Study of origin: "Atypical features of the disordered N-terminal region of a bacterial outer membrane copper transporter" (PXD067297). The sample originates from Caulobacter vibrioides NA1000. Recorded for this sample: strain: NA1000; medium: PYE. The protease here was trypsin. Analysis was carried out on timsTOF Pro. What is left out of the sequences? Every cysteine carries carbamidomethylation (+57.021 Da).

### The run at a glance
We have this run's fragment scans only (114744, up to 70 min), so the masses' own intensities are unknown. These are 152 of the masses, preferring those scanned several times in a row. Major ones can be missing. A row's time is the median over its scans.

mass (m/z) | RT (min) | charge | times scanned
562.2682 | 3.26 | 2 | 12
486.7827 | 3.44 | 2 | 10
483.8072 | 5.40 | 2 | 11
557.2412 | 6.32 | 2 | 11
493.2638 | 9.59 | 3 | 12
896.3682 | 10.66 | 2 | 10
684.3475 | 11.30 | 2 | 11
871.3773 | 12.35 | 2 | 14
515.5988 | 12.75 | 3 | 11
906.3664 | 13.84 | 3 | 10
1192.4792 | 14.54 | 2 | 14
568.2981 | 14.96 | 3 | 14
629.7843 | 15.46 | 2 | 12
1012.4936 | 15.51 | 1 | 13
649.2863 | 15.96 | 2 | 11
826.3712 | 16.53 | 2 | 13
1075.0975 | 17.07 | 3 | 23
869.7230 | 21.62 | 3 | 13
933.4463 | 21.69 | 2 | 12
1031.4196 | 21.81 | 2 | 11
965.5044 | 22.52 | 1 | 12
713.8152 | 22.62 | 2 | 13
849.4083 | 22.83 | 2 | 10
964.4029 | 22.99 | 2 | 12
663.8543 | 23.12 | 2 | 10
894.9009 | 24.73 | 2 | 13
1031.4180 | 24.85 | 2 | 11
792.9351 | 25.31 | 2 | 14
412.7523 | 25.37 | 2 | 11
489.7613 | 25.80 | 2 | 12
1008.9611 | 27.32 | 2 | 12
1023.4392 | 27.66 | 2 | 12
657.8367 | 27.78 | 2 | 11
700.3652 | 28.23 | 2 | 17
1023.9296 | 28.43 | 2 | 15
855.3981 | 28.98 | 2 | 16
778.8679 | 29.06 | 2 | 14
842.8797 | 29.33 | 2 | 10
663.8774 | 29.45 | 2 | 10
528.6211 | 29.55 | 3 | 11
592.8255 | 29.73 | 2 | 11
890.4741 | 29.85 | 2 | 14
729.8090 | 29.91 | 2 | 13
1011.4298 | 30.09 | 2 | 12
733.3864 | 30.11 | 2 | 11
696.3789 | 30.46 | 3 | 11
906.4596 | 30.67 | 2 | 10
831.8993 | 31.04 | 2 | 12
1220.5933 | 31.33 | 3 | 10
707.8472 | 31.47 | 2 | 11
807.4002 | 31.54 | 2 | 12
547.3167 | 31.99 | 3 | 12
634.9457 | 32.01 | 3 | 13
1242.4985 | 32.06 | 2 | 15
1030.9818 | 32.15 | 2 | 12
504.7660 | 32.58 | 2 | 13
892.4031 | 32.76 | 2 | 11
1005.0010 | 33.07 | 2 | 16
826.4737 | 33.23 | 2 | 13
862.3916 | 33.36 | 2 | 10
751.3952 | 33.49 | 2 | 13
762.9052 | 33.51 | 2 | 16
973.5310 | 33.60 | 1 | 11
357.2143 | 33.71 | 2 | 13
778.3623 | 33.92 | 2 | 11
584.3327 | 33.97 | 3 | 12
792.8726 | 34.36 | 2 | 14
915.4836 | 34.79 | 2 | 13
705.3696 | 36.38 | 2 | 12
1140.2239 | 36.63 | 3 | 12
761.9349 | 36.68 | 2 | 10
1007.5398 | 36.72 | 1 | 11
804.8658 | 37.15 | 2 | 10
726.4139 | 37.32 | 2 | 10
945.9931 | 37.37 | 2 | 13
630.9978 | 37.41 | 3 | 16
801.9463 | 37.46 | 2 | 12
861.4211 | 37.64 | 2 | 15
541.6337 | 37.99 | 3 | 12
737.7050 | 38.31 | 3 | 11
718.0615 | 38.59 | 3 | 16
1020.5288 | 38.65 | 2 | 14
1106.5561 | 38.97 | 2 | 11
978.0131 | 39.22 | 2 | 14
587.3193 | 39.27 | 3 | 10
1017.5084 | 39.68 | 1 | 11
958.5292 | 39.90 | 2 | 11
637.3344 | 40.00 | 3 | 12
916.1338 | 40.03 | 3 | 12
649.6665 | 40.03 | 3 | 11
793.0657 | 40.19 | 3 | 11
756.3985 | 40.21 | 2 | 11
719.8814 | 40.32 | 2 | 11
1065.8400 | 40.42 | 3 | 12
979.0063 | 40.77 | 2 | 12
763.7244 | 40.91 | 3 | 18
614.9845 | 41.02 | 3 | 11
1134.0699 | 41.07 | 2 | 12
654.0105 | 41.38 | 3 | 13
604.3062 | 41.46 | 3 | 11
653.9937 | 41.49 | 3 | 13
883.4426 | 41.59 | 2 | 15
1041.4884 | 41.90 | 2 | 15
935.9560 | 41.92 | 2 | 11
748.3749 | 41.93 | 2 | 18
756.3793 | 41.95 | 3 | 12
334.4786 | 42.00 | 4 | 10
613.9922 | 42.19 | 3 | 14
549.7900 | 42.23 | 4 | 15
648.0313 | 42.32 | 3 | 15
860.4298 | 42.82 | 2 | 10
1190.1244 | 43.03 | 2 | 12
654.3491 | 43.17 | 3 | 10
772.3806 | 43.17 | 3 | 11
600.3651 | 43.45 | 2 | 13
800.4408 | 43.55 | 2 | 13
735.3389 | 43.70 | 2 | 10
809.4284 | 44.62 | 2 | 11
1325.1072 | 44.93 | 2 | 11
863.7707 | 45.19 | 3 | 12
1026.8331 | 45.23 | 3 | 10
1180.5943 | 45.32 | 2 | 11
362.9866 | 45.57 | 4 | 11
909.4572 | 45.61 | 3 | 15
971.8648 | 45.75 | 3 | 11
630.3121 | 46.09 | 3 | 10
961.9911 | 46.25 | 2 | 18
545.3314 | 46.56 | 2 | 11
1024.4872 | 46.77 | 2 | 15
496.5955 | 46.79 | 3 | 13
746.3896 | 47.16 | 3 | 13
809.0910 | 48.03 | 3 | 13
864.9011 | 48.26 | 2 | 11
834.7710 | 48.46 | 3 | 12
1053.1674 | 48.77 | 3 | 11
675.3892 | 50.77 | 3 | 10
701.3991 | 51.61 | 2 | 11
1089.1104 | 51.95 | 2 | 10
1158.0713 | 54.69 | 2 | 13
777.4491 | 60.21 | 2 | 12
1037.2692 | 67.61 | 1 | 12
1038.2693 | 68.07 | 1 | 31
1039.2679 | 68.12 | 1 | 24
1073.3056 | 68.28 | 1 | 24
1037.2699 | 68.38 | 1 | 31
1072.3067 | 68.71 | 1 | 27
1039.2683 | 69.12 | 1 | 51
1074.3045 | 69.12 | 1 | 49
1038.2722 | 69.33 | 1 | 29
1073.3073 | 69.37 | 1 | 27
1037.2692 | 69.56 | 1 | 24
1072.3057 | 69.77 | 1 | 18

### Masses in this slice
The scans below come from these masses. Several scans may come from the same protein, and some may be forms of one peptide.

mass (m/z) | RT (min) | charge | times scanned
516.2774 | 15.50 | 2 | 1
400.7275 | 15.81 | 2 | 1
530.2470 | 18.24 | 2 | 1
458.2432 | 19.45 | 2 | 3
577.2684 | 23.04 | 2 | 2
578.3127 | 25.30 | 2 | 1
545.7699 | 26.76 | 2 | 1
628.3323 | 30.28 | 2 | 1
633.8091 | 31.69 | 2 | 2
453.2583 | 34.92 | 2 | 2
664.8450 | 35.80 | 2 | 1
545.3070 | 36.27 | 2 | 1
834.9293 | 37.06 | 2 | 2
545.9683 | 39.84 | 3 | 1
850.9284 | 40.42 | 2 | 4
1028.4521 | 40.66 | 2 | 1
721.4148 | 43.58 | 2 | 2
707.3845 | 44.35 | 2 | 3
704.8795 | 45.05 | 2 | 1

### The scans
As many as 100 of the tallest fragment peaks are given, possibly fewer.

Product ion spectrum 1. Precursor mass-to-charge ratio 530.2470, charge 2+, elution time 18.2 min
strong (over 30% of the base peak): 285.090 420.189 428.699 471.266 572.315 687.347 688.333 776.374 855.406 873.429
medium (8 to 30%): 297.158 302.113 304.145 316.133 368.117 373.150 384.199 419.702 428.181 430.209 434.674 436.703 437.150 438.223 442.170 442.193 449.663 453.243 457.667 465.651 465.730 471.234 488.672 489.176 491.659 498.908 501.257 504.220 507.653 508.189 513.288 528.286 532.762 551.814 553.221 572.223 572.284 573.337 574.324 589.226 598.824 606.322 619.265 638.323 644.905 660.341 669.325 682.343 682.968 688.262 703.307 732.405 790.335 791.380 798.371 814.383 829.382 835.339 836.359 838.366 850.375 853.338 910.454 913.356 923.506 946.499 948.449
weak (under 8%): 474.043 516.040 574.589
Proposed sequence: GEWDTPAQR - 0.99
Ion assignments:
* 297.158 = PAQ internal
* 373.150 = b3
* 428.699 = y7-NH3^2+
* 471.266 = y4
* 572.315 = y5
* 589.226 = b5
* 669.325 = y6-H2O
* 687.347 = y6
* 855.406 = y7-H2O
* 873.429 = y7

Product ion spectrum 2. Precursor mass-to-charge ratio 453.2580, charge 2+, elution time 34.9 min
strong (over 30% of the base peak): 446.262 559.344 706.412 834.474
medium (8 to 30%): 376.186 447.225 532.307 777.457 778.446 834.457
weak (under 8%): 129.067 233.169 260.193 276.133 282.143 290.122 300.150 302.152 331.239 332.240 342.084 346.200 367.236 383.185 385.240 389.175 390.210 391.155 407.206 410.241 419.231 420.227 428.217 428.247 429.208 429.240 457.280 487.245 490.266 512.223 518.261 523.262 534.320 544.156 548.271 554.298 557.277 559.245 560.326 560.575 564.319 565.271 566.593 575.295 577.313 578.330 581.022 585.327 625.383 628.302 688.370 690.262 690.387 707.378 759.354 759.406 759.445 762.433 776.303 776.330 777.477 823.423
Proposed sequence: AGAFIDALK - 0.99
Ion assignments:
* 129.067 = b2
* 260.193 = y2
* 276.133 = GAF internal
* 331.239 = y3
* 376.186 = FID internal
* 428.247 = y4-H2O
* 429.240 = y4-NH3
* 446.262 = y4
* 447.225 = AFID internal
* 557.277 = b6-H2O
* 559.344 = y5
* 628.302 = b7-H2O
* 706.412 = y6
* 759.406 = b8
* 759.445 = y7-H2O
* 777.457 = y7
* 834.474 = y8

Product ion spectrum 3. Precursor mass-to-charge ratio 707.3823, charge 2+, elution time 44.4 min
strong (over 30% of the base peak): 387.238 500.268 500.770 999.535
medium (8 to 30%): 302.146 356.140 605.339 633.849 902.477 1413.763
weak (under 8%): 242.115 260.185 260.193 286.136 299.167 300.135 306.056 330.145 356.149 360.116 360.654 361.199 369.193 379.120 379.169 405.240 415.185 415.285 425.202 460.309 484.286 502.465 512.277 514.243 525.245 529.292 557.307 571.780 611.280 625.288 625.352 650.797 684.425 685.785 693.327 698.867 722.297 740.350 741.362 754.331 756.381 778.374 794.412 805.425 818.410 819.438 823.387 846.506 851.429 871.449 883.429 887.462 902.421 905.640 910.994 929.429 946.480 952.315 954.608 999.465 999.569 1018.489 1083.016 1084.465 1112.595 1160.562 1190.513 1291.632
Proposed sequence: FGPLPPETDSLLK - 0.99
Ion assignments:
* 260.193 = y2
* 302.146 = b3
* 425.202 = PPET internal
* 460.309 = y4
* 484.286 = a5
* 500.268 = y9^2+
* 500.770 = y9^2+ 13C
* 512.277 = b5
* 605.339 = y11^2+
* 633.849 = y12^2+
* 698.867 = parent-NH3^2+
* 805.425 = y7
* 902.477 = y8
* 999.535 = y9
* 1112.595 = y10

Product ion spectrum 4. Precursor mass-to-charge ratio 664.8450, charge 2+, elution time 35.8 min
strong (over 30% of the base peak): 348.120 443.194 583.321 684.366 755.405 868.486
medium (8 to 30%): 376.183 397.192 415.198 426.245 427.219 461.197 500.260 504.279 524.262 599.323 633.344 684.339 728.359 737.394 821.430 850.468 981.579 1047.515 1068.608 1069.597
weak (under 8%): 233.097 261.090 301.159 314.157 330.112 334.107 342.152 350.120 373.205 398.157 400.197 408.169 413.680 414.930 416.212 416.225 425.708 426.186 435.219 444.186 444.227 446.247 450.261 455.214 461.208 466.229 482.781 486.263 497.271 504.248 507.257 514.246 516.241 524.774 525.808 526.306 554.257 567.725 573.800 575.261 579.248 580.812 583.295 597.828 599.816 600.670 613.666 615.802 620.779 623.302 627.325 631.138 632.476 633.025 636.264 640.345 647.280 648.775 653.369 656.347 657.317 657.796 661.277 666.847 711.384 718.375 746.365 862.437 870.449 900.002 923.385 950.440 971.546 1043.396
Proposed sequence: EMSIIATPPVDR - 0.99
Ion assignments:
* 233.097 = a2
* 261.090 = b2
* 330.112 = b3-H2O
* 348.120 = b3
* 443.194 = b4-H2O
* 461.208 = b4
* 482.781 = y9-NH3^2+
* 486.263 = y4
* 525.808 = y10-H2O^2+
* 583.321 = y5
* 627.325 = b6-H2O
* 656.347 = parent-NH3^2+
* 684.366 = y6
* 718.375 = a7
* 728.359 = b7-H2O
* 737.394 = y7-H2O
* 746.365 = b7
* 755.405 = y7
* 850.468 = y8-H2O
* 868.486 = y8
* 981.579 = y9
* 1068.608 = y10

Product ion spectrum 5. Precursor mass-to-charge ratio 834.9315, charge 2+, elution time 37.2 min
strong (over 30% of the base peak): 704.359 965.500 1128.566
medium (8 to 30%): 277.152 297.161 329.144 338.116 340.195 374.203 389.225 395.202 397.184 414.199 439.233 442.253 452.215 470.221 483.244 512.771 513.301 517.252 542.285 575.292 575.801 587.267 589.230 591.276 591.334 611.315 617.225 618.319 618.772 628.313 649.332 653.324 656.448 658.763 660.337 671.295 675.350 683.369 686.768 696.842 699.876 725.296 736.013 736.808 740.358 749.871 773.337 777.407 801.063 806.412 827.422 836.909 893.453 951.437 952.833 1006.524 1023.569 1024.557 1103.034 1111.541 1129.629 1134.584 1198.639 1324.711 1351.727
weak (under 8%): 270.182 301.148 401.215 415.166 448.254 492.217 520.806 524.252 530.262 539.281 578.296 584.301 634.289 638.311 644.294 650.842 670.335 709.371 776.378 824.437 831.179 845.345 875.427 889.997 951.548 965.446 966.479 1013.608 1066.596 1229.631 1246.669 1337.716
Proposed sequence: GGVIDVYPPAAEEPVR - 0.60
Ion assignments:
* 611.315 = y5-H2O
* 704.359 = b7
* 806.412 = y15^2+
* 965.500 = y9
* 1111.541 = y10-NH3
* 1128.566 = y10

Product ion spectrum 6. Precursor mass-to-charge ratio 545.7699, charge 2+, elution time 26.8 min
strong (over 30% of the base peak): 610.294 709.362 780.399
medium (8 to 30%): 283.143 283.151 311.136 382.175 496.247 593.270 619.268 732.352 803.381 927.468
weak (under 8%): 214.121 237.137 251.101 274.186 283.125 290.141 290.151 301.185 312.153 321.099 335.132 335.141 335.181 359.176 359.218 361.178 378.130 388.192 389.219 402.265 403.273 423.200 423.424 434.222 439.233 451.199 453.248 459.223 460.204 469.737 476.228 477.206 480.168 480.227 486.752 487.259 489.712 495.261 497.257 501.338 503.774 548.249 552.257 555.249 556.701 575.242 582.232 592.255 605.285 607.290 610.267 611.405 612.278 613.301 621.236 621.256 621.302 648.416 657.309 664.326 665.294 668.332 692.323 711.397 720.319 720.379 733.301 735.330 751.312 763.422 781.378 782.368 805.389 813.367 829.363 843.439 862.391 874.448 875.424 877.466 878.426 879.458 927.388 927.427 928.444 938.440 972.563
Proposed sequence: YFAVNGYTR - 0.99
Ion assignments:
* 283.143 = a2
* 311.136 = b2
* 335.132 = NGY internal
* 382.175 = b3
* 439.233 = y3
* 496.247 = y4
* 593.270 = y5-NH3
* 610.294 = y5
* 709.362 = y6
* 780.399 = y7
* 927.468 = y8

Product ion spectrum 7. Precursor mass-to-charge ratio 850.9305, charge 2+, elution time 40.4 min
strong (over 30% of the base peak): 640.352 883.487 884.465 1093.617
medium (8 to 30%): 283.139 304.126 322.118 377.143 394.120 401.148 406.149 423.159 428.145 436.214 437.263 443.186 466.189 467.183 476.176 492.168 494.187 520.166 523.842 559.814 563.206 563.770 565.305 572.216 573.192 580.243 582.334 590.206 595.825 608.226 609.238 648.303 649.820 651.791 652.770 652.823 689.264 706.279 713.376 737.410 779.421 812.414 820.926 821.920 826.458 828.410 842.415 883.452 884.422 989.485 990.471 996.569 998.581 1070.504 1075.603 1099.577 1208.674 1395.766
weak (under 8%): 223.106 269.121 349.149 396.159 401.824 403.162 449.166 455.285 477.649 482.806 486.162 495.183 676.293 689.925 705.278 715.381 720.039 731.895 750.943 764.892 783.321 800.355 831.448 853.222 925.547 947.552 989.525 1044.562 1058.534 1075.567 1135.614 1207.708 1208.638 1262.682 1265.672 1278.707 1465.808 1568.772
Proposed sequence: GDSYANPLGLMQHVAK - 0.90
Ion assignments:
* 283.139 = ANP internal
* 349.149 = YAN internal
* 423.159 = b4
* 466.189 = a5
* 476.176 = b5-H2O
* 494.187 = b5
* 565.305 = y5-NH3
* 582.334 = y5
* 595.825 = y11-NH3^2+
* 608.226 = b6
* 640.352 = PLGLMQ internal
* 705.278 = b7
* 713.376 = y6
* 764.892 = y14^2+
* 800.355 = b8-H2O
* 826.458 = y7
* 842.415 = parent-NH3^2+
* 883.487 = y8
* 996.569 = y9
* 1093.617 = y10
* 1278.707 = y12

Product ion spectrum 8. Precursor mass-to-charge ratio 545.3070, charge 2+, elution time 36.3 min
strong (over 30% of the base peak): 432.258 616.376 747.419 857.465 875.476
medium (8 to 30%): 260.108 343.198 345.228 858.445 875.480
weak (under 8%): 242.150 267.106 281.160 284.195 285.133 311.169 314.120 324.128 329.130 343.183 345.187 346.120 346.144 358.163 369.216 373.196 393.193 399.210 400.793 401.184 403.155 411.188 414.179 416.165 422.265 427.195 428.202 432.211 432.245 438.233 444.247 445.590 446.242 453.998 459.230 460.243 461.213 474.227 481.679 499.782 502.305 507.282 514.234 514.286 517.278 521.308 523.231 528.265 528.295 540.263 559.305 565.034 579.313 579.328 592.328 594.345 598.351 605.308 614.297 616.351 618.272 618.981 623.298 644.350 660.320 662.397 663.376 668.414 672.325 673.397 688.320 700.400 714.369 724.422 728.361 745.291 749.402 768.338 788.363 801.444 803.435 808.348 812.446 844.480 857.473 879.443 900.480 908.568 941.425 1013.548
Proposed sequence: TLQMALSGIR - 0.99
Ion assignments:
* 242.150 = LQ internal
* 260.108 = QM internal
* 343.198 = b3
* 345.228 = y3
* 432.258 = y4
* 616.376 = y6
* 728.361 = b7-NH3
* 747.419 = y7
* 857.465 = y8-H2O
* 858.445 = y8-NH3
* 875.476 = y8

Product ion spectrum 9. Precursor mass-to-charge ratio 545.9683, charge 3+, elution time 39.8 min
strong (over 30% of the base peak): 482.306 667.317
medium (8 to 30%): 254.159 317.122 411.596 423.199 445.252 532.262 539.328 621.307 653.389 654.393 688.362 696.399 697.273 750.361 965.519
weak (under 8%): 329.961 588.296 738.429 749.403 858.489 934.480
Proposed sequence: ADVHMLTLTATPIPR - 0.90
Ion assignments:
* 254.159 = y2-H2O
* 423.199 = b4
* 482.306 = y4
* 654.393 = y6
* 667.317 = b6
* 750.361 = b7-H2O

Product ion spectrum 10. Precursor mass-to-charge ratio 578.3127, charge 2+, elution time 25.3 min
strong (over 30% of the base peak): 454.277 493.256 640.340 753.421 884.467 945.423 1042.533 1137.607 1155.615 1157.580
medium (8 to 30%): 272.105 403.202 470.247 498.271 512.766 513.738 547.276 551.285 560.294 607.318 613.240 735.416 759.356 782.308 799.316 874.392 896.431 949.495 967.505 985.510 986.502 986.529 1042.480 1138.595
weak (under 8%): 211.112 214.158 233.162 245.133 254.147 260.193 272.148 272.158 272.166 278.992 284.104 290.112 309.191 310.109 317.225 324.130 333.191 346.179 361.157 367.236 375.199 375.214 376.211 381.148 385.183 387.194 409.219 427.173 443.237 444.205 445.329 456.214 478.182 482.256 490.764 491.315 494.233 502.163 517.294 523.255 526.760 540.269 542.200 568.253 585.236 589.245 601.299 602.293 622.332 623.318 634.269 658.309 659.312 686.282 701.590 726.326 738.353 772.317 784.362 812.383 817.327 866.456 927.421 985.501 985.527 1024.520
Proposed sequence: LGTMLADHGLK - 0.99
Ion assignments:
* 245.133 = ML internal
* 254.147 = b3-H2O
* 260.193 = y2
* 272.158 = b3
* 324.130 = ADH internal
* 346.179 = TML internal
* 381.148 = ADHG internal
* 385.183 = b4-H2O
* 403.202 = b4
* 454.277 = y4
* 493.256 = y9^2+
* 498.271 = b5-H2O
* 512.766 = y10-H2O^2+
* 551.285 = y5-H2O
* 622.332 = y6-H2O
* 623.318 = y6-NH3
* 640.340 = y6
* 735.416 = y7-H2O
* 753.421 = y7
* 866.456 = y8-H2O
* 884.467 = y8
* 896.431 = b9
* 967.505 = y9-H2O
* 985.510 = y9
* 1024.520 = y10-H2O
* 1042.533 = y10
* 1155.615 = parent

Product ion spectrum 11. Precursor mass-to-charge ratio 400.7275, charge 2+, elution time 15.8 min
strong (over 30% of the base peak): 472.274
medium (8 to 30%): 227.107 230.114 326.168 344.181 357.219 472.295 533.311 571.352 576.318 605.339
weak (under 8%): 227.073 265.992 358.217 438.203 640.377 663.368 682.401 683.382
Proposed sequence: TQVPEVK - 0.85
Ion assignments:
* 230.114 = b2
* 326.168 = VPE internal
* 357.219 = y3-H2O
* 472.274 = y4
* 571.352 = y5

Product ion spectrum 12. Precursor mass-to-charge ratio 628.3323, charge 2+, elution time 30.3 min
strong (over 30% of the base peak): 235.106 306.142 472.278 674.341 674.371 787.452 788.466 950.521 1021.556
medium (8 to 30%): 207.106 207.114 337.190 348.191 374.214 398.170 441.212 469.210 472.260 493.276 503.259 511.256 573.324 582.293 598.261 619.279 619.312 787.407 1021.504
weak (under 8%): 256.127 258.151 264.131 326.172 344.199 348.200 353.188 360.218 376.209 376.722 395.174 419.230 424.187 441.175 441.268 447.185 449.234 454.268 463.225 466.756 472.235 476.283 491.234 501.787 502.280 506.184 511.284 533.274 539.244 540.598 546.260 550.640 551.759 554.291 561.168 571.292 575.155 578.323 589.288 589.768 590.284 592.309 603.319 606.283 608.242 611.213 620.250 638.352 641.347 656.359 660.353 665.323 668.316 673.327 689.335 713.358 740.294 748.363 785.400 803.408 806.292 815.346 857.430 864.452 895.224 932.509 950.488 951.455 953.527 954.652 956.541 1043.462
Proposed sequence: AYAYLTTPVEK - 0.99
Ion assignments:
* 207.114 = a2
* 235.106 = b2
* 306.142 = b3
* 326.172 = PVE internal
* 348.191 = AYL internal
* 398.170 = YAY internal
* 441.212 = a4
* 454.268 = y4-H2O
* 466.756 = y8-H2O^2+
* 469.210 = b4
* 472.278 = y4
* 502.280 = y9-H2O^2+
* 511.256 = YAYL internal
* 511.284 = y9^2+
* 573.324 = y5
* 582.293 = b5
* 656.359 = y6-H2O
* 665.323 = b6-H2O
* 674.371 = y6
* 787.452 = y7
* 932.509 = y8-H2O
* 950.521 = y8
* 1021.556 = y9

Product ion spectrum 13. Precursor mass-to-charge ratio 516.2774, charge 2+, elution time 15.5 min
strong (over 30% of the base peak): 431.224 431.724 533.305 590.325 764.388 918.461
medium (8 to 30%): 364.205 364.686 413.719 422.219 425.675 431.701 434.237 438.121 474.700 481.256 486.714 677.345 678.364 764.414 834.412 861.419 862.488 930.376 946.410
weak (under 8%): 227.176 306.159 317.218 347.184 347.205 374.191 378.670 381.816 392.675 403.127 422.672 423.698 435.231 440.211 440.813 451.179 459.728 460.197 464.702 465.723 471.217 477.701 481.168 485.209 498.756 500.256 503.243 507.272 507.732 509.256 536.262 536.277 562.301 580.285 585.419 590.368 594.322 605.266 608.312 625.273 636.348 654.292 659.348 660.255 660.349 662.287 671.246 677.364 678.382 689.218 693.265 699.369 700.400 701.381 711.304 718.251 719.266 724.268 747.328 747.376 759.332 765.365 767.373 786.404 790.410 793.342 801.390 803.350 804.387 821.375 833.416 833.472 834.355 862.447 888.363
Proposed sequence: IGPSSGVSATR - 0.99
Ion assignments:
* 347.205 = y3
* 374.191 = y8-NH3^2+
* 422.219 = y9-H2O^2+
* 431.224 = y9^2+
* 434.237 = y4
* 459.728 = y10^2+
* 507.272 = parent-H2O^2+
* 533.305 = y5
* 590.325 = y6
* 659.348 = y7-H2O
* 677.364 = y7
* 764.388 = y8
* 918.461 = y10

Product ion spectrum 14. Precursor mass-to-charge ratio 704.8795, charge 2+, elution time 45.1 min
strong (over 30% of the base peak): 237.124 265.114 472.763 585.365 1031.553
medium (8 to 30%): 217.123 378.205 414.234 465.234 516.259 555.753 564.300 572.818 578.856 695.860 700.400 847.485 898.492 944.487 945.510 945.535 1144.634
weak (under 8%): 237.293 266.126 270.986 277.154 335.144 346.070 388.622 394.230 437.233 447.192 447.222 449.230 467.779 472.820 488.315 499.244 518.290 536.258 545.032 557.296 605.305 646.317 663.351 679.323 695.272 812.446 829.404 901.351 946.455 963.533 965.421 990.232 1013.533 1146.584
Proposed sequence: TYISPFDPVTLR - 0.99
Ion assignments:
* 237.124 = a2
* 265.114 = b2
* 277.154 = YI internal
* 378.205 = b3
* 447.222 = b4-H2O
* 465.234 = b4
* 472.763 = y8^2+
* 488.315 = y4
* 564.300 = y10-NH3^2+
* 572.818 = y10^2+
* 585.365 = y5
* 695.860 = parent-H2O^2+
* 700.400 = y6
* 1013.533 = y9-H2O
* 1031.553 = y9
* 1144.634 = y10

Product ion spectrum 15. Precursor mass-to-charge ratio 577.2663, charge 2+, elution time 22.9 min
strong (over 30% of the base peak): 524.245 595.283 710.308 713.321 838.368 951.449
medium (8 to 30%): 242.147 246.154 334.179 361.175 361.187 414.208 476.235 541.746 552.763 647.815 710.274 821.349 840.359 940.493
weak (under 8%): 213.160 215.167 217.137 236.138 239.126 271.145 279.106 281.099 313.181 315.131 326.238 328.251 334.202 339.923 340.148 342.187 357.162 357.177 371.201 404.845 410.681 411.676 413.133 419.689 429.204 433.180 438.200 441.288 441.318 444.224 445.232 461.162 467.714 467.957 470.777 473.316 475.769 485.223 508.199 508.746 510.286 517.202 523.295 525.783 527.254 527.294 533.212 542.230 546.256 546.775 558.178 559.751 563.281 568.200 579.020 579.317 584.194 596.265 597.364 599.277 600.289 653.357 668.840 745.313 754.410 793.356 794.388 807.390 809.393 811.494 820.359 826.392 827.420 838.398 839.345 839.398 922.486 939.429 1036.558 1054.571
Proposed sequence: AMIQDAYDAR - 0.99
Ion assignments:
* 242.147 = IQ internal
* 246.154 = y2
* 315.131 = QDA internal
* 357.177 = IQD internal
* 361.187 = y3
* 410.681 = y7-H2O^2+
* 419.689 = y7^2+
* 444.224 = b4
* 467.714 = y8-NH3^2+
* 476.235 = y8^2+
* 524.245 = y4
* 541.746 = y9^2+
* 542.230 = b5-NH3
* 595.283 = y5
* 710.308 = y6
* 793.356 = b7
* 820.359 = y7-H2O
* 821.349 = y7-NH3
* 838.368 = y7
* 951.449 = y8

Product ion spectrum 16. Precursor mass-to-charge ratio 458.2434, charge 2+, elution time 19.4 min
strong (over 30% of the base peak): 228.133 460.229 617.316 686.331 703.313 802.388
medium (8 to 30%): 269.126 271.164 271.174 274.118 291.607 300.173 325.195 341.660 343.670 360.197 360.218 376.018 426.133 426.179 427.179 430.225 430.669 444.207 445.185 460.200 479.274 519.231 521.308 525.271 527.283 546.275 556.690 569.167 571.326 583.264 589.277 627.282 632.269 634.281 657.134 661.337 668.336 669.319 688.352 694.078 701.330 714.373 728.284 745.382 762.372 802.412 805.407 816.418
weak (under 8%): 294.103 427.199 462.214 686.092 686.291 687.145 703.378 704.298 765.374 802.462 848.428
Proposed sequence: LGGAAWQGR - 0.99
Ion assignments:
* 228.133 = b3
* 360.197 = y3
* 546.275 = y4
* 617.316 = y5
* 688.352 = y6
* 745.382 = y7
* 802.388 = y8

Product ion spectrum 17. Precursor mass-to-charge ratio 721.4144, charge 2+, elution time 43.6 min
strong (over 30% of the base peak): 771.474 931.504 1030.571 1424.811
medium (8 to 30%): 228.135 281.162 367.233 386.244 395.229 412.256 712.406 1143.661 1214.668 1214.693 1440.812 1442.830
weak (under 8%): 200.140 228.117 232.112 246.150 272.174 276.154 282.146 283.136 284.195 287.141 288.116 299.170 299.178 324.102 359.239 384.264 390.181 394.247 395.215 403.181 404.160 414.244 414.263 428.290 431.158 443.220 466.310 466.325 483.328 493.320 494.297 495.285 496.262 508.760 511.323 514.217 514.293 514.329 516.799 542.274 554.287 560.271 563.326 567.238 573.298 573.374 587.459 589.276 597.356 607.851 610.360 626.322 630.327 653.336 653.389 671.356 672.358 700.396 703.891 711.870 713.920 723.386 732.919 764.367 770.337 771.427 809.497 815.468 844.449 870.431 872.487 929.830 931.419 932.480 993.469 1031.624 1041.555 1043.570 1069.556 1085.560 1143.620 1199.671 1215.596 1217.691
Proposed sequence: QVAIVCPTTLLAR - 0.99
Ion assignments:
* 200.140 = a2
* 228.135 = b2
* 281.162 = b3-H2O
* 282.146 = b3-NH3
* 284.195 = VAI internal
* 299.170 = b3
* 359.239 = y3
* 384.264 = a4
* 386.244 = y7^2+
* 394.247 = b4-H2O
* 395.229 = b4-NH3
* 412.256 = b4
* 483.328 = a5
* 493.320 = b5-H2O
* 494.297 = b5-NH3
* 511.323 = b5
* 563.326 = y10-H2O^2+
* 573.374 = y5
* 607.851 = y11^2+
* 671.356 = b6
* 712.406 = parent-H2O^2+
* 771.474 = y7
* 931.504 = y8
* 1030.571 = y9
* 1143.661 = y10
* 1214.693 = y11

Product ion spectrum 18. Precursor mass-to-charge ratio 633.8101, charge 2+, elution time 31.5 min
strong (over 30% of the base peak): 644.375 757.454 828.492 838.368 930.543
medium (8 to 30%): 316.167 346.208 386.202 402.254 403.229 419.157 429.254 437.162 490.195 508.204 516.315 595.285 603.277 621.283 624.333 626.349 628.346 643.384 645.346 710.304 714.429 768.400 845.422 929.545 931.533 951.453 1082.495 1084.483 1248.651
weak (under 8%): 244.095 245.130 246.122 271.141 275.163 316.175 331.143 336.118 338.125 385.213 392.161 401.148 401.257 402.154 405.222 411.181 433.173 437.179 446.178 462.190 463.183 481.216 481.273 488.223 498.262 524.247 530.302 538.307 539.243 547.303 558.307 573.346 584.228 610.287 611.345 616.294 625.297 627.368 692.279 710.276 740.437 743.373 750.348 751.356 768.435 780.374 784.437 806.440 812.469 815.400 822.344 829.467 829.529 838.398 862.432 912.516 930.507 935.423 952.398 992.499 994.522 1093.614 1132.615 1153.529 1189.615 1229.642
Compared with scan 15, this peptide measures about 113.09 Da heavier. Recurring here: scan 15's y4, y5, y6, y7 and y8.
Proposed sequence: LAMIQDAYDAR - 0.90
Ion assignments:
* 316.167 = b3
* 401.257 = a4
* 411.181 = y7-NH3^2+
* 429.254 = b4
* 524.247 = y4
* 595.285 = y5
* 625.297 = parent-NH3^2+
* 710.304 = y6
* 743.373 = b7
* 838.368 = y7
* 951.453 = y8
* 1082.495 = y9
* 1153.529 = y10
Apparently also in the isolation window: DGYTALQLGAGAK, 2+, precursor 632.83. Ions: b3 336.118, y4 346.208, y5 403.229, b5 508.204, y6 516.315, b6 621.283, y7 644.375, y8 757.454, y9 828.492, b8 862.432, y10 929.545

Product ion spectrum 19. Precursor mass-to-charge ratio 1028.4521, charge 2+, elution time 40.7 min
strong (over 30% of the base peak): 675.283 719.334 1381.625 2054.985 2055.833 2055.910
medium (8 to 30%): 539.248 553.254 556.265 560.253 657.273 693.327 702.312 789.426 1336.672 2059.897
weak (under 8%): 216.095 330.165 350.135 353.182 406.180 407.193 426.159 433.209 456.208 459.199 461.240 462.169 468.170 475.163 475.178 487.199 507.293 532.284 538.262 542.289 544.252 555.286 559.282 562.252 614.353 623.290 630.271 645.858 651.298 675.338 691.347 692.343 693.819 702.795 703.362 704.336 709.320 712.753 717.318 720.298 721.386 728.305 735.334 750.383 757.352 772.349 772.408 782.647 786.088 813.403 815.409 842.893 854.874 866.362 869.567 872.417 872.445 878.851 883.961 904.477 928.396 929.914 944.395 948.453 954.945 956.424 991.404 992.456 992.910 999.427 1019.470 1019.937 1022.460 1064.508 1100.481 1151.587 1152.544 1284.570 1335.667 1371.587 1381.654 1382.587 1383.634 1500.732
Proposed sequence: TVEETDPPSGVFDEFCAR - 0.99
Ion assignments:
* 330.165 = b3
* 406.180 = y3
* 553.254 = y4
* 560.253 = b5
* 657.273 = b6-H2O
* 675.283 = b6
* 854.874 = y15-H2O^2+
* 928.396 = y16^2+
* 944.395 = y7
* 956.424 = b9
* 1019.937 = parent-NH3^2+
* 1100.481 = y9
* 1284.570 = y11
* 1381.625 = y12
* 2055.910 = parent

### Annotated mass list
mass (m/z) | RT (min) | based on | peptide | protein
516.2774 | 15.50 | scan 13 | IGPSSGVSATR | mfd
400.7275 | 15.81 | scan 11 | TQVPEVK | mfd
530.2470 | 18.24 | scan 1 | GEWDTPAQR | mfd
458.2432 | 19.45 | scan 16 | LGGAAWQGR | mfd
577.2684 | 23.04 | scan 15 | AMIQDAYDAR | mfd
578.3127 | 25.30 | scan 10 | LGTMLADHGLK | mfd
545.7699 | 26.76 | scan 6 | YFAVNGYTR | mfd
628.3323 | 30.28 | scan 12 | AYAYLTTPVEK | mfd
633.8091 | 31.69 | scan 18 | LAMIQDAYDAR | mfd
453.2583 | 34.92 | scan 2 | AGAFIDALK | mfd
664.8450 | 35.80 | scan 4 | EMSIIATPPVDR | mfd
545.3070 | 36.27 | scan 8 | TLQMALSGIR | mfd
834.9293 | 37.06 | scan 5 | GGVIDVYPPAAEEPVR (uncertain) | mfd, if the peptide is right
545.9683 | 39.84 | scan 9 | ADVHMLTLTATPIPR | mfd
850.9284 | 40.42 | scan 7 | GDSYANPLGLMQHVAK | mfd
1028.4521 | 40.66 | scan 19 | TVEETDPPSGVFDEFCAR | mfd
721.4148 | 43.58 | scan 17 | QVAIVCPTTLLAR | mfd
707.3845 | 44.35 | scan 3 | FGPLPPETDSLLK | mfd
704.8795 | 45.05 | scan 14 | TYISPFDPVTLR | mfd

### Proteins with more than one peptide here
- Scans 1, 2, 3, 4, 6, 7, 8, 9, 10, 11, 12, 13, 14, 15, 16, 17, 18 and 19: 18 peptides of Transcription-repair-coupling factor (mfd, A0A0H3C9F5). These scans cover residues 50-58, 80-90, 147-155, 297-307, 406-416, 551-559, 585-602, 657-669, 753-789, 794-805, 837-843, 916-926, 1057-1069, 1098-1113 and 1130-1138 of its 1155 residues. Scan 5 may belong here too.